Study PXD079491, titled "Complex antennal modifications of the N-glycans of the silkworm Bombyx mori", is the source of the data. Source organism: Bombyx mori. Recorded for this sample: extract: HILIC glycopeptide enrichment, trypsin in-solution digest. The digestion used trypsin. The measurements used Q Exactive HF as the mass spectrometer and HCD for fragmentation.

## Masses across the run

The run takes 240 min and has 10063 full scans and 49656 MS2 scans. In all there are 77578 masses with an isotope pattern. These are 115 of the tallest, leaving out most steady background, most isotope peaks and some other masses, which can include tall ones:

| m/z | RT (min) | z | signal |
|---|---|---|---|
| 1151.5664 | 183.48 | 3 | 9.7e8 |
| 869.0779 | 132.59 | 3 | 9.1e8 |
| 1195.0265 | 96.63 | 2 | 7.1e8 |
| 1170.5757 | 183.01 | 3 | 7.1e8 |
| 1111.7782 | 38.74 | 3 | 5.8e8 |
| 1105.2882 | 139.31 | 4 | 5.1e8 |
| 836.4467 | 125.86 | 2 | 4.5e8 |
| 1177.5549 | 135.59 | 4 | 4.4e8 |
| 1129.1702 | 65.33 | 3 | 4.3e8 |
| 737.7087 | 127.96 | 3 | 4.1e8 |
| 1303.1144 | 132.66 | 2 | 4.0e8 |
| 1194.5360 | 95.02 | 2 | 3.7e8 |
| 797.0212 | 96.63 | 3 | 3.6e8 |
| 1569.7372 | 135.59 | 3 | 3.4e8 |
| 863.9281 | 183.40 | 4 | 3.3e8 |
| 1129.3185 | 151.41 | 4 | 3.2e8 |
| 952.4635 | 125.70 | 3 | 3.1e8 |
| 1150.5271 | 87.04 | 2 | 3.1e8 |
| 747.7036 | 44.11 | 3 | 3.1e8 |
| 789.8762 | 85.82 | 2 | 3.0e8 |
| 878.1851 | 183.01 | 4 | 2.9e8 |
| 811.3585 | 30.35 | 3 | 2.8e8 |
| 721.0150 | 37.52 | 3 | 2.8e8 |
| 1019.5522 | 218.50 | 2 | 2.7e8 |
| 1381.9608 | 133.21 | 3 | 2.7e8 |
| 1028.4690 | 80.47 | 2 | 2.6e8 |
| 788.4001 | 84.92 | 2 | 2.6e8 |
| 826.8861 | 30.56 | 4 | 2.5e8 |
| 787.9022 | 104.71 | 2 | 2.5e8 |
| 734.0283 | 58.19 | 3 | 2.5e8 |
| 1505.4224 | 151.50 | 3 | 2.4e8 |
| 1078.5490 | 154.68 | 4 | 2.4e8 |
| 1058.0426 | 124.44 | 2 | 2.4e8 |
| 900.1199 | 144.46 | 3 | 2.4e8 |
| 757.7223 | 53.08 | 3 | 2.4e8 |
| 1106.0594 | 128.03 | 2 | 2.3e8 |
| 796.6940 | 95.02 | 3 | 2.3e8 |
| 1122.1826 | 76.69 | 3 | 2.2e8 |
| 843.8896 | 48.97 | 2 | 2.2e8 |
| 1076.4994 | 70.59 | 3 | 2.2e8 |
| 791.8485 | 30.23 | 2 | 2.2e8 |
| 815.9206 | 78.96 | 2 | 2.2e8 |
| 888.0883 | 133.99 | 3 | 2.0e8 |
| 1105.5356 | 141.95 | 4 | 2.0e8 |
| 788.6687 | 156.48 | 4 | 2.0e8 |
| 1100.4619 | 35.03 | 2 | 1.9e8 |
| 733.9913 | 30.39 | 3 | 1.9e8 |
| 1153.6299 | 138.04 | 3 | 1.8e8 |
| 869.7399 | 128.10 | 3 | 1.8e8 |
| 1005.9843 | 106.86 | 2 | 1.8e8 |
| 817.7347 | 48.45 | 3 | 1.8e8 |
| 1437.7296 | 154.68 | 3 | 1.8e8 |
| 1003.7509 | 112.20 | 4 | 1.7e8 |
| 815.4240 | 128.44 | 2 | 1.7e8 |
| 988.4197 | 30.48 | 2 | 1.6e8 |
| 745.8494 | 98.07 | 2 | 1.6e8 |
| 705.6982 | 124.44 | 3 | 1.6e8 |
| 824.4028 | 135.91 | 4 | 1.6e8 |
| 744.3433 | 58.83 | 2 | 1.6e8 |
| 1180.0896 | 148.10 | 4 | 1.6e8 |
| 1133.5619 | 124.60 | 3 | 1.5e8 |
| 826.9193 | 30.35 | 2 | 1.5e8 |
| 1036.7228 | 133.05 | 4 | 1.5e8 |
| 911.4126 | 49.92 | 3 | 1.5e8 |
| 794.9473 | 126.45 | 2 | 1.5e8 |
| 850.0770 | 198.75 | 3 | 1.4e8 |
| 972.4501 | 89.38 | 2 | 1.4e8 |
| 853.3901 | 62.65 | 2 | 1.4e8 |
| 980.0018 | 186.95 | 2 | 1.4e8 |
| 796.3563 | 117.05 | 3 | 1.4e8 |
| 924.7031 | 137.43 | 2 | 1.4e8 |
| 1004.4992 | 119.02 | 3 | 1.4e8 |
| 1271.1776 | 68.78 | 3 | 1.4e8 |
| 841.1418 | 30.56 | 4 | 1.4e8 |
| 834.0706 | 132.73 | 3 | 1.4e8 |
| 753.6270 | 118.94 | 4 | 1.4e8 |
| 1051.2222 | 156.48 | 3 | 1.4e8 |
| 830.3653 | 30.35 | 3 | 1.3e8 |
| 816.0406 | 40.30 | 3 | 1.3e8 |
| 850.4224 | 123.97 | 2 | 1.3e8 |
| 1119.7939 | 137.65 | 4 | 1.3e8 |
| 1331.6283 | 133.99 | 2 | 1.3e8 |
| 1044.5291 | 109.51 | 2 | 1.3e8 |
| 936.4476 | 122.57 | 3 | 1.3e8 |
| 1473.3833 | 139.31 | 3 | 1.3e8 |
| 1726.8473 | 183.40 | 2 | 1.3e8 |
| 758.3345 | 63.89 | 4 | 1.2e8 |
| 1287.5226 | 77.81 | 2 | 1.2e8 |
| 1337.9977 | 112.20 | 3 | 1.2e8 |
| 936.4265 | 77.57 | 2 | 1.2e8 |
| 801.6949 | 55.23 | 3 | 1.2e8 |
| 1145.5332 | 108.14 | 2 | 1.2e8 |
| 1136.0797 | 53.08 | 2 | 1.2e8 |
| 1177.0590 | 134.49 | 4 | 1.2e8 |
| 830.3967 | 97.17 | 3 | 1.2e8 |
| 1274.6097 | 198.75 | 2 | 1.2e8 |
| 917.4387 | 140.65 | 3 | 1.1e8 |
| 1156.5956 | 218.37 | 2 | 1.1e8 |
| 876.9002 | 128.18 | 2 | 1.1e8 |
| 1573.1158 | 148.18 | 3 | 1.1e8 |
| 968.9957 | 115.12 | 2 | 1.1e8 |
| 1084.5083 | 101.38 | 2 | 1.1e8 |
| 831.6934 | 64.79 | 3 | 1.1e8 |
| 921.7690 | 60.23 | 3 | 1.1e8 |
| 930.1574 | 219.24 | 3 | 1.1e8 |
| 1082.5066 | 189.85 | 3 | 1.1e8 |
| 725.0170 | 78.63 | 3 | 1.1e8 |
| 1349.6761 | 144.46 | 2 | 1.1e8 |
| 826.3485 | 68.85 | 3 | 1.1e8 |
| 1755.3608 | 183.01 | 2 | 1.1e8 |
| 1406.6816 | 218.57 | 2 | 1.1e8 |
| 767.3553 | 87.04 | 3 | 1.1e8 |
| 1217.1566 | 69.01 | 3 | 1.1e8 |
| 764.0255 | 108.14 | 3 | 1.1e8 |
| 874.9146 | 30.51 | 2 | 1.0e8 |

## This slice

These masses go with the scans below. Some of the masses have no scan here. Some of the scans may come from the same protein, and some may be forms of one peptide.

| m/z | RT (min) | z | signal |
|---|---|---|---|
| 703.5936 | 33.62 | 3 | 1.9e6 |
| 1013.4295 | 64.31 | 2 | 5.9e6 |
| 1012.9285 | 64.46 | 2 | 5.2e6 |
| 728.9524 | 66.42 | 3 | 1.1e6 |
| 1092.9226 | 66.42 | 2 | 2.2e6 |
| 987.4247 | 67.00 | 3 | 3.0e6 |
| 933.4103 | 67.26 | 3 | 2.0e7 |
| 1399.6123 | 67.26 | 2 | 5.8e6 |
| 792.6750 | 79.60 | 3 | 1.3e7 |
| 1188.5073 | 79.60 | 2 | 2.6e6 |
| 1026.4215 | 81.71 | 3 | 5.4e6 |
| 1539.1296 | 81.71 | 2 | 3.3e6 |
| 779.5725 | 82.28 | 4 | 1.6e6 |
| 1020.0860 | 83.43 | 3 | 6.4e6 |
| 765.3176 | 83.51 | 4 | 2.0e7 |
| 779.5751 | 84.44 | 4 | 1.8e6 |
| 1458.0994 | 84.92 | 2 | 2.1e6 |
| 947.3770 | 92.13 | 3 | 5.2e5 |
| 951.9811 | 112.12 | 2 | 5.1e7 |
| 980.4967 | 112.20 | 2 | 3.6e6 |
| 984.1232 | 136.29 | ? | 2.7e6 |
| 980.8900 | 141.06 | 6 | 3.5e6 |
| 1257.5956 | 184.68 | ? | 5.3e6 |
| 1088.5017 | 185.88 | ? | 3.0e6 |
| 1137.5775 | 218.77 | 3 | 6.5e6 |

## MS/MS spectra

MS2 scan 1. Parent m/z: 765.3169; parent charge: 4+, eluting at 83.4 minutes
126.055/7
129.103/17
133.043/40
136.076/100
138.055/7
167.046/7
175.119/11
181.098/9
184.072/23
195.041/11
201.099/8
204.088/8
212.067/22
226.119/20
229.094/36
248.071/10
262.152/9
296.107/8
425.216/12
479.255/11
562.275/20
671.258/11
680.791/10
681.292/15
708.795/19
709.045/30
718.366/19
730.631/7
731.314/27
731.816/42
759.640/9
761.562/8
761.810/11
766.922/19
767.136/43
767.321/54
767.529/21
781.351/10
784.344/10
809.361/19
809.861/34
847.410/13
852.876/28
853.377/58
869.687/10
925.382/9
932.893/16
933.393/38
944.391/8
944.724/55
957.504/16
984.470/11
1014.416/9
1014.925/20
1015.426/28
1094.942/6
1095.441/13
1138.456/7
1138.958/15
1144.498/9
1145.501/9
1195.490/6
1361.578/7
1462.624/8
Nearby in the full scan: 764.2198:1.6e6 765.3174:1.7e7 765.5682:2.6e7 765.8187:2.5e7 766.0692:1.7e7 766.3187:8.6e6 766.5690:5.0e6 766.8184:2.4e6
Peptide candidates: {"NNPQGC(+57.02)LSC(+57.02)YC(+57.02)SGVTSEC(+57.02)HEGVHYSR": "99%"}
From: Hemolin (A0A8R2R6D9)
Assigned peaks: 175.12 is y(1)+, 262.15 is y(2)+, 425.22 is y(3)+, 562.28 is y(4)+, 718.37 is y(6)+, 847.41 is y(7)+, 984.47 is y(8)+, 1144.50 is y(9)+, 680.79 is y(11)++, 731.31 is y(12)++, 809.36 is y(14)++, 852.88 is y(15)++, 932.89 is y(16)++, 1014.42 is y(17)++, 229.09 is b(2)+, 671.26 is b(6)+, 784.34 is b(7)+, 212.07 is b(2)-NH3+, 767.32 is b(7)-NH3+, 201.10 is a(2)+, 226.12 is internal-PQ, 248.07 is internal-SC(+57.02), 133.04 is immonium C(cam), 136.08 is immonium Y, 681.29 is y(11)++ 13C, 731.82 is y(12)++ 13C, 809.86 is y(14)++ 13C, 853.38 is y(15)++ 13C, 1014.93 is y(17)++ 13C, 1015.43 is y(17)++ 13C2, 1145.50 is y(9)+ 13C

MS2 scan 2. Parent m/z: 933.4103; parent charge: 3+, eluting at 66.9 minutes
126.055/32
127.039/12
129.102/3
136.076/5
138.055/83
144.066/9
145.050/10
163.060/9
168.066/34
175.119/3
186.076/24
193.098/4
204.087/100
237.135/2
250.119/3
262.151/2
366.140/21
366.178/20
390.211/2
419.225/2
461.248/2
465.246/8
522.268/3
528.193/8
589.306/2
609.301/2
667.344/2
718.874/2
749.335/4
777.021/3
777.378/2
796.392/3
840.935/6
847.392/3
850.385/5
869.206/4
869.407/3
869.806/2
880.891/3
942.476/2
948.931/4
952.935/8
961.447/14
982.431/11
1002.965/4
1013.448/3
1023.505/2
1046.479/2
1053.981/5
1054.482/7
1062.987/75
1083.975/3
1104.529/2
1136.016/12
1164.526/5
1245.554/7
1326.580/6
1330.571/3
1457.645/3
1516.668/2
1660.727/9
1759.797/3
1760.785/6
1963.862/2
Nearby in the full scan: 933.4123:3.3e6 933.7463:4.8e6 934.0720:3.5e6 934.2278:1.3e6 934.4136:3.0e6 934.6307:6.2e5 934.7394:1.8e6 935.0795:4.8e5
Peptide candidates: {"DLHVGSSVN(+876.32)YTC(+57.02)QAQSR": "90%"}
From: Hemolin (A0A8R2R6D9)
Assigned peaks: 175.12 is y(1)+, 262.15 is y(2)+, 390.21 is y(3)+, 461.25 is y(4)+, 589.31 is y(5)+, 749.34 is y(6)+, 850.39 is y(7)+, 1013.45 is y(8)+, 1457.65 is y(13)+, 847.39 is y(15)++, 366.18 is b(3)+, 465.25 is b(4)+, 522.27 is b(5)+, 609.30 is b(6)+, 1660.73 is b(15)+, 138.06 is oxonium HexNAc fragment, 144.07 is oxonium HexNAc fragment, 168.07 is oxonium HexNAc-2H2O, 186.08 is oxonium HexNAc-H2O, 204.09 is oxonium HexNAc, 366.14 is oxonium HexHexNAc, 528.19 is oxonium Hex2HexNAc, 961.45 is Y0++, 1062.99 is Y1++, 1136.02 is Y1+Fuc++, 1164.53 is Y2++, 1245.55 is Y3++, 1326.58 is Y4++, 237.14 is internal-HV, 136.08 is immonium Y

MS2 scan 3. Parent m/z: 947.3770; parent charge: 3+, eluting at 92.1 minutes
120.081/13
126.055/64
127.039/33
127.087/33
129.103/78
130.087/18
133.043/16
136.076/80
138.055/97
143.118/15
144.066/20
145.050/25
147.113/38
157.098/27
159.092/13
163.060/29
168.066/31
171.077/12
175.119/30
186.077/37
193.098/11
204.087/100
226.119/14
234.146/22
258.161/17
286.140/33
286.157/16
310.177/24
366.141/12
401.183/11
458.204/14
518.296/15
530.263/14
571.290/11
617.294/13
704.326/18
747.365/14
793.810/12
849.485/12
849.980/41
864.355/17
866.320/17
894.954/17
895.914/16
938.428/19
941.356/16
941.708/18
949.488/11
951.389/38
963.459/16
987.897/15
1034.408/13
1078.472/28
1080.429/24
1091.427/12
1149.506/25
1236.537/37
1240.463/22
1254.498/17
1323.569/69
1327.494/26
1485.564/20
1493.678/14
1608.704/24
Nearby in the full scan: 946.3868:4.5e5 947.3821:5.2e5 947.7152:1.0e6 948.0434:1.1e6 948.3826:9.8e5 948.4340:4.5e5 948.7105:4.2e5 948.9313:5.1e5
Peptide candidates: {"GVEIC(+57.02)M(+15.99)C(+57.02)PAGYTGTSC(+57.02)ESC(+57.02)SSGYYK": "99%"}
From: Hemolin (A0A8R2R6D9)
Assigned peaks: 147.11 is y(1)+, 310.18 is y(2)+, 530.26 is y(4)+, 617.29 is y(5)+, 704.33 is y(6)+, 864.36 is y(7)+, 951.39 is y(8)+, 1080.43 is y(9)+, 1240.46 is y(10)+, 1327.49 is y(11)+, 1485.56 is y(13)+, 793.81 is y(14)++, 987.90 is y(18)++, 157.10 is b(2)+, 286.14 is b(3)+, 866.32 is b(7)+, 1034.41 is b(9)+, 1091.43 is b(10)+, 1254.50 is b(11)+, 130.09 is y(1)-NH3+, 129.10 is a(2)+, 226.12 is internal-PAG, 133.04 is immonium C(cam), 136.08 is immonium Y
Further peaks fit a co-eluting peptide: VWDGLSSADTDNDGQVSK (2+), giving 234.15 is y(2)+, 286.16 is b(2)+, 401.18 is b(3)+, 458.20 is b(4)+, 518.30 is y(5)+, 571.29 is b(5)+, 747.37 is y(7)+, 1078.47 is y(10)+, 1149.51 is y(11)+, 1236.54 is y(12)+, 1323.57 is y(13)+, 1493.68 is y(15)+, 1608.70 is y(16)+

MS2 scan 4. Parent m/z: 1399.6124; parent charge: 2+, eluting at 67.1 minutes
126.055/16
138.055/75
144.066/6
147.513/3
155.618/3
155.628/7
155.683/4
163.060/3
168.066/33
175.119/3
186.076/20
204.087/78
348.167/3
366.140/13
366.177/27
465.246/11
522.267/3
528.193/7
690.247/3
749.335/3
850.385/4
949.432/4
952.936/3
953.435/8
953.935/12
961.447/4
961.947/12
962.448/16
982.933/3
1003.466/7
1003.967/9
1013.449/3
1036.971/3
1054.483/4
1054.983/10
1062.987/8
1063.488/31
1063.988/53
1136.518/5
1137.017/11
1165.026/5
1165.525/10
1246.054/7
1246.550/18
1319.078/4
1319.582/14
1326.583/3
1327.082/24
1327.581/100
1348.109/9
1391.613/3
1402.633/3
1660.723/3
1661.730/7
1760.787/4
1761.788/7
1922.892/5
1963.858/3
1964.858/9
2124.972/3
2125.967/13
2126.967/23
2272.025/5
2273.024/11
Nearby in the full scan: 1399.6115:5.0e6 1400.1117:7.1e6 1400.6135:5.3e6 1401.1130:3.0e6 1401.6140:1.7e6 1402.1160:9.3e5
Peptide candidates: {"DLHVGSSVNYTC(+57.02)QAQSR carrying about 876 Da of N-glycan of unsettled composition": "90%"}
From: Hemolin (A0A8R2R6D9)
Assigned peaks: 175.12 is y(1)+, 749.34 is y(6)+, 850.39 is y(7)+, 1013.45 is y(8)+, 366.18 is b(3)+, 465.25 is b(4)+, 522.27 is b(5)+, 348.17 is b(3)-H2O+, 138.06 is oxonium HexNAc fragment, 144.07 is oxonium HexNAc fragment, 168.07 is oxonium HexNAc-2H2O, 186.08 is oxonium HexNAc-H2O, 204.09 is oxonium HexNAc, 366.14 is oxonium HexHexNAc, 528.19 is oxonium Hex2HexNAc, 961.45 is Y0++, 1062.99 is Y1++, 1326.58 is Y4++, 2124.97 is Y1+

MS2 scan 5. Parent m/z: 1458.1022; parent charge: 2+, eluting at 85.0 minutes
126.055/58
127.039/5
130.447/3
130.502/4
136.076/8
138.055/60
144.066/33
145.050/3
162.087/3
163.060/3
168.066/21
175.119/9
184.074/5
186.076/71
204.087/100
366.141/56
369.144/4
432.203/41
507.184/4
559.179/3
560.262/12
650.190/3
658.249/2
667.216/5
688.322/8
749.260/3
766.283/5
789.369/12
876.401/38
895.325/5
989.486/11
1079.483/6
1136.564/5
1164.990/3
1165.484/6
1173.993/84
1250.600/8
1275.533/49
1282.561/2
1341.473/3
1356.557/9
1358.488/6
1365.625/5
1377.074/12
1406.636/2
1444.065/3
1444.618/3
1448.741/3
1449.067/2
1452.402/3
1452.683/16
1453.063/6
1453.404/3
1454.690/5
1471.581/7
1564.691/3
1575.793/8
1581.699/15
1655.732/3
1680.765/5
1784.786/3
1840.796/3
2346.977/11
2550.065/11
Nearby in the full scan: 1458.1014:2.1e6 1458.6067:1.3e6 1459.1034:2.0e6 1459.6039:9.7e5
Peptide candidates: {"DGYGNC(+57.02)VESDNFISTQQPC(+57.02)R plus O-linked sugar of composition HexNAc2Hex1 (+568.212 Da), site not determined": "90%"}
From: Hemolin (A0A8R2R6D9)
Assigned peaks: 175.12 is y(1)+, 432.20 is y(3)+, 560.26 is y(4)+, 688.32 is y(5)+, 789.37 is y(6)+, 876.40 is y(7)+, 989.49 is y(8)+, 1136.56 is y(9)+, 1250.60 is y(10)+, 1365.63 is y(11)+, 1581.70 is y(13)+, 1680.77 is y(14)+, 1840.80 is y(15)+, 507.18 is b(5)+, 667.22 is b(6)+, 766.28 is b(7)+, 895.33 is b(8)+, 1358.49 is b(12)+, 1471.58 is b(13)+, 650.19 is b(6)-NH3+, 749.26 is b(7)-NH3+, 1341.47 is b(12)-NH3+, 138.06 is oxonium HexNAc fragment, 144.07 is oxonium HexNAc fragment, 168.07 is oxonium HexNAc-2H2O, 186.08 is oxonium HexNAc-H2O, 204.09 is oxonium HexNAc, 366.14 is oxonium HexHexNAc, 1173.99 is Y0++, 1275.53 is Y1++, 2346.98 is Y0+, 2550.07 is Y1+, 136.08 is immonium Y

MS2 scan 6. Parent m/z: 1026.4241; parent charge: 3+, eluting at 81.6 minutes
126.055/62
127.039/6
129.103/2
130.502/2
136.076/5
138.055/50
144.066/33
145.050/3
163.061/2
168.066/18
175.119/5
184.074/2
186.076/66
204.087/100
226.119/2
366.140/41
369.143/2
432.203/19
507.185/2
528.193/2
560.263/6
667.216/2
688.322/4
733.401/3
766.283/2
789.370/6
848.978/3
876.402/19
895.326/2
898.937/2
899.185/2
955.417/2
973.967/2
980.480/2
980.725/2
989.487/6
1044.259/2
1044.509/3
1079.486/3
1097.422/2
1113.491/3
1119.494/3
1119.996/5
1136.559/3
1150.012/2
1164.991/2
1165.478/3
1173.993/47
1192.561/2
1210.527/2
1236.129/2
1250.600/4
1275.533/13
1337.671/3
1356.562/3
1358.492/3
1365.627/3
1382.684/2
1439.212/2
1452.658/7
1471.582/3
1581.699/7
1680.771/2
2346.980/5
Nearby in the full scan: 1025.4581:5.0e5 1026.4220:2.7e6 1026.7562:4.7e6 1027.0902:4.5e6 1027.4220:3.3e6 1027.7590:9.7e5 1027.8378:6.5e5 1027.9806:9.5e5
Peptide candidates: {"DGYGNC(+57.02)VESDNFISTQQPC(+57.02)R with O-linked sugar of composition HexNAc2Hex2 (+730.264 Da) (unlocalised)": "90%"}
From: Hemolin (A0A8R2R6D9)
Assigned peaks: 175.12 is y(1)+, 432.20 is y(3)+, 560.26 is y(4)+, 688.32 is y(5)+, 789.37 is y(6)+, 876.40 is y(7)+, 989.49 is y(8)+, 1136.56 is y(9)+, 1250.60 is y(10)+, 1365.63 is y(11)+, 1452.66 is y(12)+, 1581.70 is y(13)+, 1680.77 is y(14)+, 507.19 is b(5)+, 667.22 is b(6)+, 766.28 is b(7)+, 895.33 is b(8)+, 1358.49 is b(12)+, 1471.58 is b(13)+, 138.06 is oxonium HexNAc fragment, 144.07 is oxonium HexNAc fragment, 168.07 is oxonium HexNAc-2H2O, 186.08 is oxonium HexNAc-H2O, 204.09 is oxonium HexNAc, 366.14 is oxonium HexHexNAc, 528.19 is oxonium Hex2HexNAc, 1173.99 is Y0++, 1275.53 is Y1++, 2346.98 is Y0+, 226.12 is internal-QP, 136.08 is immonium Y

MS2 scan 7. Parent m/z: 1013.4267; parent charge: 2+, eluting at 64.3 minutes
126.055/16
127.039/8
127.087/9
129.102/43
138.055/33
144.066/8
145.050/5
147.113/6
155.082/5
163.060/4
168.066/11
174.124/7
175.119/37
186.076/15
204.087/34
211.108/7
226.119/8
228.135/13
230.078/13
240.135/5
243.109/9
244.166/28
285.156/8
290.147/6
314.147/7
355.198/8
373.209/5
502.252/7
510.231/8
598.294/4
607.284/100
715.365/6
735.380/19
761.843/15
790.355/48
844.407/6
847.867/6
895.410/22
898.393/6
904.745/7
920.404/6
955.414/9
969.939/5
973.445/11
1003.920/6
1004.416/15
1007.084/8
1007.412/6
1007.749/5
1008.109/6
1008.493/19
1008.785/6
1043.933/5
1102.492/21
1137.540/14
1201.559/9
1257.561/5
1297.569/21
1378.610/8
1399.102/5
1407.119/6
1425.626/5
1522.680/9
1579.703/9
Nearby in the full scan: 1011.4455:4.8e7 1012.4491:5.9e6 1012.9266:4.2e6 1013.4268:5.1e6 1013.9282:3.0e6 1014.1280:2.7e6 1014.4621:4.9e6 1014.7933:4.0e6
Peptide candidates: {"DNTDGPQC(+57.02)ELC(+57.02)KPGYDR with an M+1 precursor": "98%"}
From: Hemolin (A0A8R2R6D9)
Assigned peaks: 175.12 is y(1)+, 290.15 is y(2)+, 510.23 is y(4)+, 607.28 is y(5)+, 735.38 is y(6)+, 895.41 is y(7)+, 1008.49 is y(8)+, 1137.54 is y(9)+, 1297.57 is y(10)+, 1425.63 is y(11)+, 1522.68 is y(12)+, 761.84 is y(12)++, 1579.70 is y(13)+, 790.36 is y(13)++, 847.87 is y(14)++, 898.39 is y(15)++, 955.41 is y(16)++, 230.08 is b(2)+, 1003.92 is precursor-H2O++, 1004.42 is precursor-NH3++, 127.09 is internal-GP-CO, 155.08 is internal-GP, 226.12 is internal-PQ

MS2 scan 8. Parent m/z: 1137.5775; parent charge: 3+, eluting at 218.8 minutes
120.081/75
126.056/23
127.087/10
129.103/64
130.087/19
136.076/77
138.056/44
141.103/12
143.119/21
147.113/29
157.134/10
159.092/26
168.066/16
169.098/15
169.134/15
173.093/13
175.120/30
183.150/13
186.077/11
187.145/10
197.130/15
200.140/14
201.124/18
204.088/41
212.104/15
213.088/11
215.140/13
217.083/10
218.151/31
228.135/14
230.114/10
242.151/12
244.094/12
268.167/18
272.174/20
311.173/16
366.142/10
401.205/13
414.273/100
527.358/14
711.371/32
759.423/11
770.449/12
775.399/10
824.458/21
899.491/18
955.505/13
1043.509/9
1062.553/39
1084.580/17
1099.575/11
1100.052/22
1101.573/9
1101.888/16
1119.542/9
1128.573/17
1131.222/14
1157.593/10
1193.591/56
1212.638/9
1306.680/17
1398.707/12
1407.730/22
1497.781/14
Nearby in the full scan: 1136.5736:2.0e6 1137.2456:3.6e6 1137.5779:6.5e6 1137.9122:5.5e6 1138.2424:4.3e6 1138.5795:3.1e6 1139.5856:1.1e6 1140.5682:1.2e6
Peptide candidates: {"ATLDPNVLSTSIADVSMDTATIMYEQDLPVAK with an M+1 precursor": "99%"}
From: Hemolin (A0A8R2R6D9)
Assigned peaks: 147.11 is y(1)+, 218.15 is y(2)+, 414.27 is y(4)+, 527.36 is y(5)+, 770.45 is y(7)+, 899.49 is y(8)+, 1062.55 is y(9)+, 1193.59 is y(10)+, 1306.68 is y(11)+, 1407.73 is y(12)+, 173.09 is b(2)+, 401.21 is b(4)+, 711.37 is b(7)+, 824.46 is b(8)+, 1099.58 is b(11)+, 1398.71 is b(14)+, 1497.78 is b(15)+, 129.10 is y(1)-H2O+, 130.09 is y(1)-NH3+, 200.14 is y(2)-H2O+, 201.12 is y(2)-NH3+, 268.17 is b(3)-H2O+, 1131.22 is precursor-H2O+++, 169.13 is internal-PV-CO, 187.15 is internal-TL-CO, 197.13 is internal-PV, 212.10 is internal-PN, 213.09 is internal-DP, 215.14 is internal-TL, 217.08 is internal-DT, 244.09 is internal-QD, 311.17 is internal-PNV, 136.08 is immonium Y

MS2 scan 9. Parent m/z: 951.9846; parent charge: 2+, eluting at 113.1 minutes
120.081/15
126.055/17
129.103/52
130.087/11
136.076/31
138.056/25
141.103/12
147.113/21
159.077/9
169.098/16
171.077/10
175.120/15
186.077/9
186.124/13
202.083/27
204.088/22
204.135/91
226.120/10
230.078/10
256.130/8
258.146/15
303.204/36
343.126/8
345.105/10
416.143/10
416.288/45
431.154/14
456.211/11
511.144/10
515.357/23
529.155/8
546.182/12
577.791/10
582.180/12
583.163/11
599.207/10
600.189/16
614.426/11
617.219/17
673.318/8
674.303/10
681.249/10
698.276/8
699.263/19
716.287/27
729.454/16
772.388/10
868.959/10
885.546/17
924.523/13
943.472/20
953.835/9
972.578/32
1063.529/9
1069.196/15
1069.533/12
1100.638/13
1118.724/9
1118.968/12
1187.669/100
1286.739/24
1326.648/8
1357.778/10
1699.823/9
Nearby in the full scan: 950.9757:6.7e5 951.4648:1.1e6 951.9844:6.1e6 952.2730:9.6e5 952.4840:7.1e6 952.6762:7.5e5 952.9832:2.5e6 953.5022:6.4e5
Peptide candidates: {"SNNDDAVSQSGVDVVLVGK": "99%"}
From: Hemolin (A0A8R2R6D9)
Assigned peaks: 147.11 is y(1)+, 204.14 is y(2)+, 303.20 is y(3)+, 416.29 is y(4)+, 515.36 is y(5)+, 614.43 is y(6)+, 729.45 is y(7)+, 885.55 is y(9)+, 972.58 is y(10)+, 1100.64 is y(11)+, 1187.67 is y(12)+, 1286.74 is y(13)+, 1357.78 is y(14)+, 202.08 is b(2)+, 431.15 is b(4)+, 546.18 is b(5)+, 617.22 is b(6)+, 716.29 is b(7)+, 1699.82 is b(17)+, 129.10 is y(1)-H2O+, 130.09 is y(1)-NH3+, 186.12 is y(2)-H2O+, 529.16 is b(5)-NH3+, 599.21 is b(6)-H2O+, 600.19 is b(6)-NH3+, 698.28 is b(7)-H2O+, 699.26 is b(7)-NH3+, 943.47 is precursor-NH3++, 230.08 is internal-ND, 258.15 is internal-AVS, 345.11 is internal-NDD, 416.14 is internal-NDDA

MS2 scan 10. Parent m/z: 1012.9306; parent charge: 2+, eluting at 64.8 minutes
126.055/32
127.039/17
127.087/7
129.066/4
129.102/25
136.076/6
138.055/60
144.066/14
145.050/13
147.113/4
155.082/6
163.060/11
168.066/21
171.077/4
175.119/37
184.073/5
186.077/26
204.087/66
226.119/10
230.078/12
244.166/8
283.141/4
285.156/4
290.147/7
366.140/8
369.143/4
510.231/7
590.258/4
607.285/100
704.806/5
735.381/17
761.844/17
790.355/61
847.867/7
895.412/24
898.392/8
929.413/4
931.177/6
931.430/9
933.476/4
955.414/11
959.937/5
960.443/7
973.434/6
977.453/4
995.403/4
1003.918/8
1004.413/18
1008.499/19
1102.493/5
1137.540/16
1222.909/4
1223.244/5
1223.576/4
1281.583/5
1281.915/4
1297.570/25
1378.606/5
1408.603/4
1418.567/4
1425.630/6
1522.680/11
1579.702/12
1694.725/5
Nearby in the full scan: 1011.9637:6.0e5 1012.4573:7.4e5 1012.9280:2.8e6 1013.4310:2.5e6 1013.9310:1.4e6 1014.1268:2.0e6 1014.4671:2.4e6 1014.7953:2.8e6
Peptide candidates: {"DNTDGPQC(+57.02)ELC(+57.02)KPGYDR": "99%"}
From: Hemolin (A0A8R2R6D9)
Assigned peaks: 175.12 is y(1)+, 290.15 is y(2)+, 510.23 is y(4)+, 607.29 is y(5)+, 735.38 is y(6)+, 895.41 is y(7)+, 1008.50 is y(8)+, 1137.54 is y(9)+, 1297.57 is y(10)+, 1425.63 is y(11)+, 1522.68 is y(12)+, 761.84 is y(12)++, 1579.70 is y(13)+, 790.36 is y(13)++, 1694.73 is y(14)+, 847.87 is y(14)++, 898.39 is y(15)++, 955.41 is y(16)++, 230.08 is b(2)+, 1418.57 is b(12)+, 590.26 is y(5)-NH3+, 1408.60 is y(11)-NH3+, 704.81 is y(11)-NH3++, 1003.92 is precursor-H2O++, 1004.41 is precursor-NH3++, 127.09 is internal-GP-CO, 155.08 is internal-GP, 226.12 is internal-PQ, 283.14 is internal-GPQ, 136.08 is immonium Y

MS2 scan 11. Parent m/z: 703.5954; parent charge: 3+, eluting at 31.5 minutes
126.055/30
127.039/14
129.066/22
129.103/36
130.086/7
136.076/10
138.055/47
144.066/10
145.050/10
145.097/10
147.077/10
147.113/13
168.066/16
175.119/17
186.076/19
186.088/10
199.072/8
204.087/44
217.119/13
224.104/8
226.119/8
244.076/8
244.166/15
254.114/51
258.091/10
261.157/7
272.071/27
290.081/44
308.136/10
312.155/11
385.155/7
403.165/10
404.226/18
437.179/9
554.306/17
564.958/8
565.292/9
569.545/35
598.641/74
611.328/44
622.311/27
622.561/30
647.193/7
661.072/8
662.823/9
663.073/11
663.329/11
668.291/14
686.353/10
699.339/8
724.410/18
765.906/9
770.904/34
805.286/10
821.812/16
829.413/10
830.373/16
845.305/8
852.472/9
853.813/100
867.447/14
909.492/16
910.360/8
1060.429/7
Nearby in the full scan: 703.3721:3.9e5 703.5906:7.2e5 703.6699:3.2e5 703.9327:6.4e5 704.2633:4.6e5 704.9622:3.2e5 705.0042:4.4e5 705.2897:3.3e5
Peptide candidates: {"EC(+57.02)IPC(+57.02)NC(+57.02)N(+0.98)GHSNM(+15.99)C(+57.02)NPK": "65%", "EC(+57.02)IPC(+57.02)N(+0.98)C(+57.02)NGHSNM(+15.99)C(+57.02)NPK": "15%", "another sequence or form": "20%"}
From: Hemolin (A0A8R2R6D9), if the peptide is right
Assigned peaks under the best match: 147.11 is y(1)+, 244.17 is y(2)+, 1060.43 is y(9)+, 805.29 is y(13)++, 853.81 is y(14)++, 569.55 is y(14)+++, 910.36 is y(15)++, 290.08 is b(2)+, 403.17 is b(3)+, 129.10 is y(1)-H2O+, 130.09 is y(1)-NH3+, 821.81 is y(14)-CH4SO++, 845.31 is y(14)-NH3++, 272.07 is b(2)-H2O+, 385.16 is b(3)-H2O+, 647.19 is internal-PC(+57.02)NC(+57.02)N(+0.98)

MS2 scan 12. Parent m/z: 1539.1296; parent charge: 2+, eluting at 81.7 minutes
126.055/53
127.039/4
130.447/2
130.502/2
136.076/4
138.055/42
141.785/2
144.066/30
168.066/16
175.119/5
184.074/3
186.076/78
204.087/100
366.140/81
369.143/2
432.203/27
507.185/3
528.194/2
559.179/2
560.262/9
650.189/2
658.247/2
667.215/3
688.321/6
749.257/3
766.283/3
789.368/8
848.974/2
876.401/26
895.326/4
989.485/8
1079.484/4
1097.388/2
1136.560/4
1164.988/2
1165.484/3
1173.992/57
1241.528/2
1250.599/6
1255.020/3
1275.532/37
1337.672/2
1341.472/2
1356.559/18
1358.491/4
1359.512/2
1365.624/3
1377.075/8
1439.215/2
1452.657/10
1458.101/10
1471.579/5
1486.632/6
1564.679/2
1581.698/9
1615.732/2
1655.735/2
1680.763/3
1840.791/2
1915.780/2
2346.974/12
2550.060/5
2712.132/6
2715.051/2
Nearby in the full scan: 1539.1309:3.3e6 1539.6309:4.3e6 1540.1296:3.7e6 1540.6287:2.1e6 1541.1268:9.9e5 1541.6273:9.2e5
Peptide candidates: {"DGYGNC(+57.02)VESDNFISTQQPC(+57.02)R + O-linked sugar of composition HexNAc2Hex2 (+730.264 Da) (site open)": "90%"}
From: Hemolin (A0A8R2R6D9)
Assigned peaks: 175.12 is y(1)+, 432.20 is y(3)+, 560.26 is y(4)+, 688.32 is y(5)+, 789.37 is y(6)+, 876.40 is y(7)+, 989.49 is y(8)+, 1136.56 is y(9)+, 1250.60 is y(10)+, 1365.62 is y(11)+, 1452.66 is y(12)+, 1581.70 is y(13)+, 1680.76 is y(14)+, 1840.79 is y(15)+, 507.19 is b(5)+, 667.22 is b(6)+, 766.28 is b(7)+, 895.33 is b(8)+, 1097.39 is b(10)+, 1358.49 is b(12)+, 1471.58 is b(13)+, 1915.78 is b(17)+, 1564.68 is y(13)-NH3+, 650.19 is b(6)-NH3+, 749.26 is b(7)-NH3+, 1341.47 is b(12)-NH3+, 138.06 is oxonium HexNAc fragment, 144.07 is oxonium HexNAc fragment, 168.07 is oxonium HexNAc-2H2O, 186.08 is oxonium HexNAc-H2O, 204.09 is oxonium HexNAc, 366.14 is oxonium HexHexNAc, 528.19 is oxonium Hex2HexNAc, 1173.99 is Y0++, 1275.53 is Y1++, 2346.97 is Y0+, 2550.06 is Y1+, 136.08 is immonium Y

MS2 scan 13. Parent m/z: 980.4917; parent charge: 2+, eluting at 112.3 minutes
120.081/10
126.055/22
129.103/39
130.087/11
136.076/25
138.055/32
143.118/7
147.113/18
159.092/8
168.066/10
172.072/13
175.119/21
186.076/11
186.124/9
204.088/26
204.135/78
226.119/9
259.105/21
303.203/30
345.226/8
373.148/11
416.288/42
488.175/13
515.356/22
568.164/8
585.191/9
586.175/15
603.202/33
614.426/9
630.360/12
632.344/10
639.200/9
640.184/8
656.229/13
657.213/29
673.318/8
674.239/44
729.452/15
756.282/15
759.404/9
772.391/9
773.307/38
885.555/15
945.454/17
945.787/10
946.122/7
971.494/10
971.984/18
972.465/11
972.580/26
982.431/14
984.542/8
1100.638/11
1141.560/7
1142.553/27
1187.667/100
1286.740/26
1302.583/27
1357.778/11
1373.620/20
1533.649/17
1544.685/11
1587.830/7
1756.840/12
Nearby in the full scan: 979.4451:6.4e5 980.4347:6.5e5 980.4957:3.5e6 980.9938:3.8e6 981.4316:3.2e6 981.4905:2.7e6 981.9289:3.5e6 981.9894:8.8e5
Relative to scan 9, the neutral mass is about 57.01 Da heavier. Shared peaks include that scan's y(5)+, y(6)+, y(7)+, y(10)+, y(11)+, y(12)+, y(13)+ and y(14)+. Moved by the same mass: scan 9's b(2)+ to 259.11, b(4)+ to 488.18, b(5)+ to 603.20, b(6)+ to 674.24, b(7)+ to 773.31.
Peptide candidates: {"(+57.02)-SNNDDAVSQSGVDVVLVGK": "50%", "another sequence or form": "50%"}
From: Hemolin (A0A8R2R6D9), if the peptide is right
Assigned peaks: 147.11 is y(1)+, 204.14 is y(2)+, 303.20 is y(3)+, 416.29 is y(4)+, 515.36 is y(5)+, 614.43 is y(6)+, 729.45 is y(7)+, 972.58 is y(10)+, 1100.64 is y(11)+, 1187.67 is y(12)+, 1286.74 is y(13)+, 1357.78 is y(14)+, 1587.83 is y(16)+, 259.11 is b(2)+, 373.15 is b(3)+, 488.18 is b(4)+, 603.20 is b(5)+, 674.24 is b(6)+, 773.31 is b(7)+, 1544.69 is b(15)+, 1756.84 is b(17)+, 129.10 is y(1)-H2O+, 130.09 is y(1)-NH3+, 186.12 is y(2)-H2O+, 585.19 is b(5)-H2O+, 586.18 is b(5)-NH3+, 656.23 is b(6)-H2O+, 657.21 is b(6)-NH3+, 756.28 is b(7)-NH3+

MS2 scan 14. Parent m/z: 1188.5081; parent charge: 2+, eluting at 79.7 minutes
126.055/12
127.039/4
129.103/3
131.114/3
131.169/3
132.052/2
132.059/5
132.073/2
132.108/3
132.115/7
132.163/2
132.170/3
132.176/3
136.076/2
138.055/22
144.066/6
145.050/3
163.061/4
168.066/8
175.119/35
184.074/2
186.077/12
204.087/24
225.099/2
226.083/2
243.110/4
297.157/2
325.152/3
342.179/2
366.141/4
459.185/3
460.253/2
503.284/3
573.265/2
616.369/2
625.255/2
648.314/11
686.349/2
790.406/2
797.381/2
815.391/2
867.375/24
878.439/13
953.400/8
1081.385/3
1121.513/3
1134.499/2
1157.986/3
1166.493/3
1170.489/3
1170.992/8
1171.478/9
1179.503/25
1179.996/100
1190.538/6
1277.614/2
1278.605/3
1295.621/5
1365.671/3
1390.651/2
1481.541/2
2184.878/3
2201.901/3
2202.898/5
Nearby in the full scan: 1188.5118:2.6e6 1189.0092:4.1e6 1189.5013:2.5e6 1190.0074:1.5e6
Peptide candidates: {"QNVEGDYC(+57.02)DTC(+57.02)RPGTYGLDR": "90%"}
From: Hemolin (A0A8R2R6D9)
Assigned peaks: 175.12 is y(1)+, 460.25 is y(4)+, 878.44 is y(8)+, 1295.62 is y(11)+, 648.31 is y(11)++, 867.38 is y(14)++, 953.40 is y(16)++, 243.11 is b(2)+, 342.18 is b(3)+, 1081.39 is b(9)+, 2201.90 is b(19)+, 1277.61 is y(11)-H2O+, 1278.61 is y(11)-NH3+, 225.10 is b(2)-H2O+, 226.08 is b(2)-NH3+, 325.15 is b(3)-NH3+, 625.26 is b(6)-H2O+, 1481.54 is b(12)-NH3+, 2184.88 is b(19)-NH3+, 1179.50 is precursor-H2O++, 1180.00 is precursor-NH3++, 136.08 is immonium Y, 2202.90 is b(19)+ 13C

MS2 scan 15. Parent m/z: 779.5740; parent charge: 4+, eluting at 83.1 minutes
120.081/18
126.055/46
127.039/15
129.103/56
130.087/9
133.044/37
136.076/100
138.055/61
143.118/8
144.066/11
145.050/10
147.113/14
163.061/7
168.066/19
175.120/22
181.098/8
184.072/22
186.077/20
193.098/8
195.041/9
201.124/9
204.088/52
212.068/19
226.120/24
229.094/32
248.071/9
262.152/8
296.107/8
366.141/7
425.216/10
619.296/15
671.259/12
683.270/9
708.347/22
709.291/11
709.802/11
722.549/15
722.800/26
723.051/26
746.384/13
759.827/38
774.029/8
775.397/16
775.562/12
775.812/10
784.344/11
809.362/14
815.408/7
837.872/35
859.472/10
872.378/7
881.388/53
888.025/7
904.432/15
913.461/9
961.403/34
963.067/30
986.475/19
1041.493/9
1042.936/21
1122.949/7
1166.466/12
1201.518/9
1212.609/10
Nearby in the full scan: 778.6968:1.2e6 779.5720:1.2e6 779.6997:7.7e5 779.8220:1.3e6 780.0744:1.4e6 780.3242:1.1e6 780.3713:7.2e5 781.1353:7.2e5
Relative to scan 1, this peptide measures about 57.03 Da heavier. Recurring here: scan 1's b(2)+, b(6)+, b(7)+, y(1)+, y(2)+ and y(3)+. Shifted by that mass, divided by the ion's charge: that scan's y(4)+ to 619.30, y(7)+ to 904.43, y(8)+ to 1041.49, y(9)+ to 1201.52, y(12)++ to 759.83.
Peptide candidates: {"NNPQGC(+57.02)LSC(+57.02)YC(+57.02)SGVTSEC(+57.02)HEGVH(+57.02)YSR": "90%"}
From: Hemolin (A0A8R2R6D9)
Assigned peaks: 175.12 is y(1)+, 262.15 is y(2)+, 425.22 is y(3)+, 619.30 is y(4)+, 904.43 is y(7)+, 1041.49 is y(8)+, 1201.52 is y(9)+, 759.83 is y(12)++, 809.36 is y(13)++, 837.87 is y(14)++, 881.39 is y(15)++, 961.40 is y(16)++, 1042.94 is y(17)++, 1122.95 is y(18)++, 1166.47 is y(19)++, 888.03 is y(22)+++, 963.07 is y(24)+++, 722.55 is y(24)++++, 229.09 is b(2)+, 671.26 is b(6)+, 784.34 is b(7)+, 872.38 is y(15)-H2O++, 212.07 is b(2)-NH3+, 201.12 is internal-LS, 226.12 is internal-PQ, 248.07 is internal-SC(+57.02), 133.04 is immonium C(cam), 136.08 is immonium Y, 722.80 is y(24)++++ 13C, 723.05 is y(24)++++ 13C2

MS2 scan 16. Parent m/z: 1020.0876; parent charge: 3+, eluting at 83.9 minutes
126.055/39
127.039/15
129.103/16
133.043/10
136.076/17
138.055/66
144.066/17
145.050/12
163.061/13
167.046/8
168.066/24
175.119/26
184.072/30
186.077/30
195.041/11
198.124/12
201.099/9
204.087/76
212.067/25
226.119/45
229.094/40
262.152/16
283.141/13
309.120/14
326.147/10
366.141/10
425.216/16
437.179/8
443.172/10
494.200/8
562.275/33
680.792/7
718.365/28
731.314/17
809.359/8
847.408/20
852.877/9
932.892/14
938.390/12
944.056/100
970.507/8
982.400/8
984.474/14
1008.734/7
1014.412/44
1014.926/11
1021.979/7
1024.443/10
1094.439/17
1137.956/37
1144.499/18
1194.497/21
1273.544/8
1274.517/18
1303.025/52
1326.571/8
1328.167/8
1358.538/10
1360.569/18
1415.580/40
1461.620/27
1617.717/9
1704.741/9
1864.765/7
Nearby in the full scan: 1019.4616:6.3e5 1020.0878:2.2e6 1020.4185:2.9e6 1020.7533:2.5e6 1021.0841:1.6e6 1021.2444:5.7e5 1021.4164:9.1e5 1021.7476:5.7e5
The same neutral mass as scan 1, in a different charge state and at about the same time. Recurring here: scan 1's y(7)+, y(8)+, y(9)+, y(11)++, y(12)++, y(14)++, y(15)++ and y(16)++.
Peptide candidates: {"NNPQGC(+57.02)LSC(+57.02)YC(+57.02)SGVTSEC(+57.02)HEGVHYSR": "99%"}
From: Hemolin (A0A8R2R6D9)
Assigned peaks: 175.12 is y(1)+, 262.15 is y(2)+, 425.22 is y(3)+, 562.28 is y(4)+, 718.37 is y(6)+, 847.41 is y(7)+, 984.47 is y(8)+, 1144.50 is y(9)+, 1273.54 is y(10)+, 1360.57 is y(11)+, 680.79 is y(11)++, 1461.62 is y(12)+, 731.31 is y(12)++, 1617.72 is y(14)+, 809.36 is y(14)++, 1704.74 is y(15)+, 852.88 is y(15)++, 1864.77 is y(16)+, 932.89 is y(16)++, 1094.44 is y(18)++, 1137.96 is y(19)++, 1194.50 is y(20)++, 1274.52 is y(21)++, 1303.03 is y(22)++, 1415.58 is y(24)++, 944.06 is y(24)+++, 229.09 is b(2)+, 326.15 is b(3)+, 1358.54 is y(23)-NH3++, 212.07 is b(2)-NH3+, 309.12 is b(3)-NH3+, 437.18 is b(4)-NH3+, 494.20 is b(5)-NH3+, 201.10 is a(2)+, 198.12 is internal-PQ-CO, 226.12 is internal-PQ, 283.14 is internal-PQG, 443.17 is internal-PQGC(+57.02), 133.04 is immonium C(cam), 136.08 is immonium Y

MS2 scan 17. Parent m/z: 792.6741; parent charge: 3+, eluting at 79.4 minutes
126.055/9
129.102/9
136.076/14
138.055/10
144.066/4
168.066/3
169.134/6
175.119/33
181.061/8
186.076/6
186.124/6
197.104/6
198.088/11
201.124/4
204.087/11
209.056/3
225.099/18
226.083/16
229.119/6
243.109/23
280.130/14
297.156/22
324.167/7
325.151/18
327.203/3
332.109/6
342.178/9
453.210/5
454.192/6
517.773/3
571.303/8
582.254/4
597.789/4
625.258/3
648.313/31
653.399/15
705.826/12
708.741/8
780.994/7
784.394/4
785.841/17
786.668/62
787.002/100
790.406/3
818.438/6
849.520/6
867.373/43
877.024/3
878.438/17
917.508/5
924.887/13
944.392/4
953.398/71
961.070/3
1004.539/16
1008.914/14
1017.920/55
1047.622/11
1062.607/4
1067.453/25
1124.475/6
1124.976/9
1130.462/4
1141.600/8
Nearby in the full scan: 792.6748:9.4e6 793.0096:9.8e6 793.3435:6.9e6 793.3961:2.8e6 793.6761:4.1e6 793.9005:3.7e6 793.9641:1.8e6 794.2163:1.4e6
The same neutral mass as scan 14, at another charge and at about the same time. Shared peaks include that scan's b(2)+, b(3)+, y(1)+, y(8)+, y(11)++, y(14)++ and y(16)++.
Peptide candidates: {"QNVEGDYC(+57.02)DTC(+57.02)RPGTYGLDR": "99%"}
From: Hemolin (A0A8R2R6D9)
Assigned peaks: 175.12 is y(1)+, 878.44 is y(8)+, 517.77 is y(9)++, 597.79 is y(10)++, 648.31 is y(11)++, 705.83 is y(12)++, 785.84 is y(13)++, 867.37 is y(14)++, 924.89 is y(15)++, 953.40 is y(16)++, 1017.92 is y(17)++, 1067.45 is y(18)++, 1124.48 is y(19)++, 243.11 is b(2)+, 342.18 is b(3)+, 944.39 is y(16)-H2O++, 1008.91 is y(17)-H2O++, 225.10 is b(2)-H2O+, 226.08 is b(2)-NH3+, 324.17 is b(3)-H2O+, 325.15 is b(3)-NH3+, 453.21 is b(4)-H2O+, 454.19 is b(4)-NH3+, 625.26 is b(6)-H2O+, 786.67 is precursor-H2O+++, 787.00 is precursor-NH3+++, 201.12 is internal-VE-CO, 229.12 is internal-VE, 136.08 is immonium Y, 1124.98 is y(19)++ 13C
Further peaks fit a co-eluting peptide: SEDIHSVEIVGGSTR (2+), giving 332.11 is b(3)+, 582.25 is b(5)+, 818.44 is y(8)+, 917.51 is y(9)+, 1004.54 is y(10)+, 1141.60 is y(11)+

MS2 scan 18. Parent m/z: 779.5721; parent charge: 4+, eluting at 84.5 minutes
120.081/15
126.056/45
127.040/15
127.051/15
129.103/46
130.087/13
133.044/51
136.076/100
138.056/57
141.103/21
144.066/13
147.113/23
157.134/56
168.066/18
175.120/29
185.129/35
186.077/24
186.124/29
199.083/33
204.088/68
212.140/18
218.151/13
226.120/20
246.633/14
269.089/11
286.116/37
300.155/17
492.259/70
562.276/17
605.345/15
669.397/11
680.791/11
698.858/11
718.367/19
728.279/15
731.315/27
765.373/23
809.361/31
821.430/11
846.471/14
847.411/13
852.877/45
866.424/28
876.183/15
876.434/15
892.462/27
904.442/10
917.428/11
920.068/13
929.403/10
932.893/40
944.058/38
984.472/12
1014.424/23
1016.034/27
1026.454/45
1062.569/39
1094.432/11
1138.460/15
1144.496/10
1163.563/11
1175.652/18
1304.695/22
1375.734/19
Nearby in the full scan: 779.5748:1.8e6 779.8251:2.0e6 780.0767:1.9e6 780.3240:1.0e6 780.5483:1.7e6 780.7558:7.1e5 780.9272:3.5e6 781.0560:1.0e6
Against scan 16, this peptide measures about 57.02 Da heavier. Shared peaks include scan 16's y(9)+, y(11)++, y(12)++, y(14)++, y(15)++, y(16)++, y(18)++ and y(24)+++. Shifted by that mass: that scan's b(2)+ to 286.12.
Peptide candidates: {"(+57.02)-NNPQGC(+57.02)LSC(+57.02)YC(+57.02)SGVTSEC(+57.02)HEGVHYSR": "65%", "another sequence or form": "35%"}
From: Hemolin (A0A8R2R6D9), if the peptide is right
Assigned peaks: 175.12 is y(1)+, 562.28 is y(4)+, 718.37 is y(6)+, 847.41 is y(7)+, 984.47 is y(8)+, 1144.50 is y(9)+, 680.79 is y(11)++, 731.32 is y(12)++, 809.36 is y(14)++, 852.88 is y(15)++, 932.89 is y(16)++, 1014.42 is y(17)++, 1094.43 is y(18)++, 944.06 is y(24)+++, 286.12 is b(2)+, 728.28 is b(6)+, 269.09 is b(2)-NH3+, 133.04 is immonium C(cam), 136.08 is immonium Y

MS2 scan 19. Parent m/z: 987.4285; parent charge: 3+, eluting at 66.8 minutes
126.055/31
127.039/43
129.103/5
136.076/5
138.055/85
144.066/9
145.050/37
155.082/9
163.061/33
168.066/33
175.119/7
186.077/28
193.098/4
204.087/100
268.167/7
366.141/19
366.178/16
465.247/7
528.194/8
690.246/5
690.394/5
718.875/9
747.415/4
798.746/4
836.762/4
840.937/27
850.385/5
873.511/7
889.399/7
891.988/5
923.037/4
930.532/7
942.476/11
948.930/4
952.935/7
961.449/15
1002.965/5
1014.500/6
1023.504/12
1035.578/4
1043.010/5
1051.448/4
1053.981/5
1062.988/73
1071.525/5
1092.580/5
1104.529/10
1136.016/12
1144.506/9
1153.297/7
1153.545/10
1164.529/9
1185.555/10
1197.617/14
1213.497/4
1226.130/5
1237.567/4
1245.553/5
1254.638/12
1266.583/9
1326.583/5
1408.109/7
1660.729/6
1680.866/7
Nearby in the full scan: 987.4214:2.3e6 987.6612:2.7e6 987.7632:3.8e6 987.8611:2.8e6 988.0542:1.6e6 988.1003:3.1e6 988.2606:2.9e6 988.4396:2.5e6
Peptide candidates: {"DLHVGSSVN(+1038.38)YTC(+57.02)QAQSR": "90%"}
From: Hemolin (A0A8R2R6D9)
Assigned peaks: 175.12 is y(1)+, 850.39 is y(7)+, 366.18 is b(3)+, 465.25 is b(4)+, 1660.73 is b(15)+, 138.06 is oxonium HexNAc fragment, 144.07 is oxonium HexNAc fragment, 168.07 is oxonium HexNAc-2H2O, 186.08 is oxonium HexNAc-H2O, 204.09 is oxonium HexNAc, 366.14 is oxonium HexHexNAc, 528.19 is oxonium Hex2HexNAc, 961.45 is Y0++, 1062.99 is Y1++, 1136.02 is Y1+Fuc++, 1164.53 is Y2++, 1237.57 is Y2+Fuc++, 1245.55 is Y3++, 1326.58 is Y4++, 136.08 is immonium Y

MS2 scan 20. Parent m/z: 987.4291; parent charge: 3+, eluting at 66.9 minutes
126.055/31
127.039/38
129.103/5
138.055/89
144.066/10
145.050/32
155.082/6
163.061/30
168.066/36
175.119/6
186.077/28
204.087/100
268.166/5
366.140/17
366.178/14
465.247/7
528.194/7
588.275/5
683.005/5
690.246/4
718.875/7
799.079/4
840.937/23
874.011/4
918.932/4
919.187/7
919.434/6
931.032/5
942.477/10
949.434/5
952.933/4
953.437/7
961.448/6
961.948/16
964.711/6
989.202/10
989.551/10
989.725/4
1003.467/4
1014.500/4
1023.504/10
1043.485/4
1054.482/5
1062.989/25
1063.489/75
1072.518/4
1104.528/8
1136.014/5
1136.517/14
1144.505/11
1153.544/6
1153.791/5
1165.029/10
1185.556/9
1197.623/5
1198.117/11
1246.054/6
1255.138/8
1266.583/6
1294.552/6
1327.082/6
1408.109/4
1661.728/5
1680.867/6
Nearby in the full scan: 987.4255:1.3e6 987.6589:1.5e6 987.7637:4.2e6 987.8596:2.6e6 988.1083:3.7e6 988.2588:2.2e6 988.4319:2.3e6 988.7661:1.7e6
Peptide candidates: {"DLHVGSSVN(+1038.38)YTC(+57.02)QAQSR": "90%"}
From: Hemolin (A0A8R2R6D9)
Assigned peaks: 175.12 is y(1)+, 366.18 is b(3)+, 465.25 is b(4)+, 1072.52 is b(10)+, 1054.48 is b(10)-H2O+, 138.06 is oxonium HexNAc fragment, 144.07 is oxonium HexNAc fragment, 168.07 is oxonium HexNAc-2H2O, 186.08 is oxonium HexNAc-H2O, 204.09 is oxonium HexNAc, 366.14 is oxonium HexHexNAc, 528.19 is oxonium Hex2HexNAc, 961.45 is Y0++, 1062.99 is Y1++, 1136.01 is Y1+Fuc++

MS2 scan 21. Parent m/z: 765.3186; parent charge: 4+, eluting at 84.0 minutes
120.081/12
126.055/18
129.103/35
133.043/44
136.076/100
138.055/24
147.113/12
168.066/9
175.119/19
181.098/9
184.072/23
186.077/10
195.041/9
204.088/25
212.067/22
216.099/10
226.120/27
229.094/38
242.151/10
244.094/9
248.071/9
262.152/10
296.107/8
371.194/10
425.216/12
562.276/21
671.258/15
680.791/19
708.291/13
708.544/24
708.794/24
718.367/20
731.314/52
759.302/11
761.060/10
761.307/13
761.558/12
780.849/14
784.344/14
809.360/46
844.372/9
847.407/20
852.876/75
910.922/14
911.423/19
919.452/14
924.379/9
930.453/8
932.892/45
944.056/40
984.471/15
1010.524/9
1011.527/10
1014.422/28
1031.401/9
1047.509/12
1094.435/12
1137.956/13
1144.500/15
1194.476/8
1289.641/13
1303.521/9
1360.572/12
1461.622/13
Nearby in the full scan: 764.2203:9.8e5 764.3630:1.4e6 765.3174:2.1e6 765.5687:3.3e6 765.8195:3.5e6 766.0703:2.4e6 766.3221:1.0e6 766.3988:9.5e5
The same neutral mass as scan 16, at another charge and at about the same time. The peaks in common include scan 16's y(12)+, y(12)++, y(14)++, y(15)++, y(16)++, y(18)++, y(19)++ and y(24)+++.
Peptide candidates: {"NNPQGC(+57.02)LSC(+57.02)YC(+57.02)SGVTSEC(+57.02)HEGVHYSR": "99%"}
From: Hemolin (A0A8R2R6D9)
Assigned peaks: 175.12 is y(1)+, 262.15 is y(2)+, 425.22 is y(3)+, 562.28 is y(4)+, 718.37 is y(6)+, 847.41 is y(7)+, 984.47 is y(8)+, 1144.50 is y(9)+, 1360.57 is y(11)+, 680.79 is y(11)++, 1461.62 is y(12)+, 731.31 is y(12)++, 780.85 is y(13)++, 809.36 is y(14)++, 852.88 is y(15)++, 932.89 is y(16)++, 1014.42 is y(17)++, 1094.44 is y(18)++, 1137.96 is y(19)++, 944.06 is y(24)+++, 708.29 is y(24)++++, 229.09 is b(2)+, 671.26 is b(6)+, 784.34 is b(7)+, 1031.40 is b(9)+, 1194.48 is b(10)+, 924.38 is y(16)-NH3++, 212.07 is b(2)-NH3+, 761.06 is precursor-NH3++++, 226.12 is internal-PQ, 248.07 is internal-SC(+57.02), 133.04 is immonium C(cam), 136.08 is immonium Y, 708.54 is y(24)++++ 13C, 708.79 is y(24)++++ 13C2, 761.31 is precursor-NH3++++ 13C, 761.56 is precursor-NH3++++ 13C2

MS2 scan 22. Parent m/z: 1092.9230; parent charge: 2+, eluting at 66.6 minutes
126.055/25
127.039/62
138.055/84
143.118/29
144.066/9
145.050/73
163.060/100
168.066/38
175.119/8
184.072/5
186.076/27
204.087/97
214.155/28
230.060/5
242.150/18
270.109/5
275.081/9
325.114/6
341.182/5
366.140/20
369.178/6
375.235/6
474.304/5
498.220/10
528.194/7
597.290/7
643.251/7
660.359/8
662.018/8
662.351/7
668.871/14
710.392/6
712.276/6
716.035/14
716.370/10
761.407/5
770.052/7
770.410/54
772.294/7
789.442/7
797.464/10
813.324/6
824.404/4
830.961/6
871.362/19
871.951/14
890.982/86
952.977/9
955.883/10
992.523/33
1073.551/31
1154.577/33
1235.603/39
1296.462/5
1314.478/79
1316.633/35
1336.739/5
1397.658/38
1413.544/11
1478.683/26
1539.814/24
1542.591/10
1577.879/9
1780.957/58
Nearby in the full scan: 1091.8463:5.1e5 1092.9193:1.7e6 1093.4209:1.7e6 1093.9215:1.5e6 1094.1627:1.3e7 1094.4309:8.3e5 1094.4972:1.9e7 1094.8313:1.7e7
Peptide candidates: {"C(+57.02)NPDGVEVPC(+57.02)DETGTC(+57.02)SC(+57.02)K": "90%"}
From: Hemolin (A0A8R2R6D9)
Assigned peaks: 712.28 is y(6)+, 813.32 is y(7)+, 1314.48 is y(11)+, 1413.54 is y(12)+, 1542.59 is y(13)+, 955.88 is y(17)++, 275.08 is b(2)+, 643.25 is b(6)+, 772.29 is b(7)+, 871.36 is b(8)+, 1296.46 is y(11)-H2O+

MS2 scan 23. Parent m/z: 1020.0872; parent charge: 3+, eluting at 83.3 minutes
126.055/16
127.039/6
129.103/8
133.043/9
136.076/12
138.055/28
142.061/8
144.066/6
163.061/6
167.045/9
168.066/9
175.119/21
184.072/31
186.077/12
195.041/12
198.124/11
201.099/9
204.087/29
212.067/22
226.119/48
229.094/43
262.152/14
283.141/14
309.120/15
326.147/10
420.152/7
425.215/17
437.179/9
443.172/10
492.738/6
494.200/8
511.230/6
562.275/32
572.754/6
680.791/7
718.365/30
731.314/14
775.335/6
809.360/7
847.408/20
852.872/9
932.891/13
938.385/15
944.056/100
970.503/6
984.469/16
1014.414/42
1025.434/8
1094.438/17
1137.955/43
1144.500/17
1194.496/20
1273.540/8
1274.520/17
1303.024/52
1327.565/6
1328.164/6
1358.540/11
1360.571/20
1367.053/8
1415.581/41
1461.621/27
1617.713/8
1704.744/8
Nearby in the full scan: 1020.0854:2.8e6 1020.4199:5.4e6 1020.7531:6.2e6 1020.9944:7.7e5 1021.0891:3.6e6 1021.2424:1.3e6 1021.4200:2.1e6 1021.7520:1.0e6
The same precursor as scan 16. Recurring here: scan 16's y(16)++, y(18)++, y(19)++, y(20)++, y(21)++, y(22)++, y(24)++ and y(24)+++.
Peptide candidates: {"NNPQGC(+57.02)LSC(+57.02)YC(+57.02)SGVTSEC(+57.02)HEGVHYSR": "99%"}
From: Hemolin (A0A8R2R6D9)
Assigned peaks: 175.12 is y(1)+, 262.15 is y(2)+, 425.22 is y(3)+, 562.28 is y(4)+, 718.37 is y(6)+, 847.41 is y(7)+, 984.47 is y(8)+, 492.74 is y(8)++, 1144.50 is y(9)+, 572.75 is y(9)++, 1273.54 is y(10)+, 1360.57 is y(11)+, 680.79 is y(11)++, 1461.62 is y(12)+, 731.31 is y(12)++, 1617.71 is y(14)+, 809.36 is y(14)++, 1704.74 is y(15)+, 852.87 is y(15)++, 932.89 is y(16)++, 1014.41 is y(17)++, 1094.44 is y(18)++, 1137.96 is y(19)++, 1194.50 is y(20)++, 1274.52 is y(21)++, 1303.02 is y(22)++, 1367.05 is y(23)++, 1415.58 is y(24)++, 944.06 is y(24)+++, 229.09 is b(2)+, 326.15 is b(3)+, 511.23 is b(5)+, 1358.54 is y(23)-NH3++, 212.07 is b(2)-NH3+, 309.12 is b(3)-NH3+, 437.18 is b(4)-NH3+, 494.20 is b(5)-NH3+, 201.10 is a(2)+, 198.12 is internal-PQ-CO, 226.12 is internal-PQ, 283.14 is internal-PQG, 443.17 is internal-PQGC(+57.02), 133.04 is immonium C(cam), 136.08 is immonium Y

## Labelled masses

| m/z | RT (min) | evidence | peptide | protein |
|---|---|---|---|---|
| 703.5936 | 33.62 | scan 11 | EC(+57.02)IPC(+57.02)NC(+57.02)N(+0.98)GHSNM(+15.99)C(+57.02)NPK (uncertain) | Hemolin (A0A8R2R6D9), if the peptide is right |
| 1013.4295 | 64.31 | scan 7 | DNTDGPQC(+57.02)ELC(+57.02)KPGYDR with an M+1 precursor | Hemolin (A0A8R2R6D9) |
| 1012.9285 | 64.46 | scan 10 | DNTDGPQC(+57.02)ELC(+57.02)KPGYDR | Hemolin (A0A8R2R6D9) |
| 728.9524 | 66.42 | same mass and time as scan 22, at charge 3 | C(+57.02)NPDGVEVPC(+57.02)DETGTC(+57.02)SC(+57.02)K | Hemolin (A0A8R2R6D9) |
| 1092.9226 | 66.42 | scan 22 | C(+57.02)NPDGVEVPC(+57.02)DETGTC(+57.02)SC(+57.02)K | Hemolin (A0A8R2R6D9) |
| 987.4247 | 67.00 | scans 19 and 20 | DLHVGSSVN(+1038.38)YTC(+57.02)QAQSR | Hemolin (A0A8R2R6D9) |
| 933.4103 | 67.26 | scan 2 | DLHVGSSVN(+876.32)YTC(+57.02)QAQSR | Hemolin (A0A8R2R6D9) |
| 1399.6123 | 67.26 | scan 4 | DLHVGSSVNYTC(+57.02)QAQSR carrying about 876 Da of N-glycan of unsettled composition | Hemolin (A0A8R2R6D9) |
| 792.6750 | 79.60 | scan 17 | QNVEGDYC(+57.02)DTC(+57.02)RPGTYGLDR | Hemolin (A0A8R2R6D9) |
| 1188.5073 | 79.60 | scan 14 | QNVEGDYC(+57.02)DTC(+57.02)RPGTYGLDR | Hemolin (A0A8R2R6D9) |
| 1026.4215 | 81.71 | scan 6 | DGYGNC(+57.02)VESDNFISTQQPC(+57.02)R and O-linked sugar of composition HexNAc2Hex2 (+730.264 Da), position not fixed by the fragments | Hemolin (A0A8R2R6D9) |
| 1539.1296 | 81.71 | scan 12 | DGYGNC(+57.02)VESDNFISTQQPC(+57.02)R + O-linked sugar of composition HexNAc2Hex2 (+730.264 Da) (site open) | Hemolin (A0A8R2R6D9) |
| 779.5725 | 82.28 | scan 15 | NNPQGC(+57.02)LSC(+57.02)YC(+57.02)SGVTSEC(+57.02)HEGVH(+57.02)YSR | Hemolin (A0A8R2R6D9) |
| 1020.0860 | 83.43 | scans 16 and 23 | NNPQGC(+57.02)LSC(+57.02)YC(+57.02)SGVTSEC(+57.02)HEGVHYSR | Hemolin (A0A8R2R6D9) |
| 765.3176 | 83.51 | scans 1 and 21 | NNPQGC(+57.02)LSC(+57.02)YC(+57.02)SGVTSEC(+57.02)HEGVHYSR | Hemolin (A0A8R2R6D9) |
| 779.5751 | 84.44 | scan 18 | (+57.02)-NNPQGC(+57.02)LSC(+57.02)YC(+57.02)SGVTSEC(+57.02)HEGVHYSR (uncertain) | Hemolin (A0A8R2R6D9), if the peptide is right |
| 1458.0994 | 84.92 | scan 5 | DGYGNC(+57.02)VESDNFISTQQPC(+57.02)R and O-linked sugar of composition HexNAc2Hex1 (+568.212 Da), position not fixed by the fragments | Hemolin (A0A8R2R6D9) |
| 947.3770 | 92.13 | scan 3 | GVEIC(+57.02)M(+15.99)C(+57.02)PAGYTGTSC(+57.02)ESC(+57.02)SSGYYK | Hemolin (A0A8R2R6D9) |
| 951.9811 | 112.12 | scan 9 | SNNDDAVSQSGVDVVLVGK | Hemolin (A0A8R2R6D9) |
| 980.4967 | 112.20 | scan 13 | (+57.02)-SNNDDAVSQSGVDVVLVGK (uncertain) | Hemolin (A0A8R2R6D9), if the peptide is right |
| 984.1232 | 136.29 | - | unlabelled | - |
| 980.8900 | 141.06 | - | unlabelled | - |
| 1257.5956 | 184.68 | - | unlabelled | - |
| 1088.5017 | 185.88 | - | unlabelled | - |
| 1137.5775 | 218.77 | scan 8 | ATLDPNVLSTSIADVSMDTATIMYEQDLPVAK with an M+1 precursor | Hemolin (A0A8R2R6D9) |

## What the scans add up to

- Scans 1, 2, 3, 4, 5, 6, 7, 8, 9, 10, 12, 14, 15, 16, 17, 19, 20, 21, 22 and 23: 9 peptides of Hemolin (A0A8R2R6D9). These scans cover residues 2056-2157, 2235-2253, 2310-2366 and 2437-2453 of its 4079 residues. Scans 11, 13 and 18 may belong here too.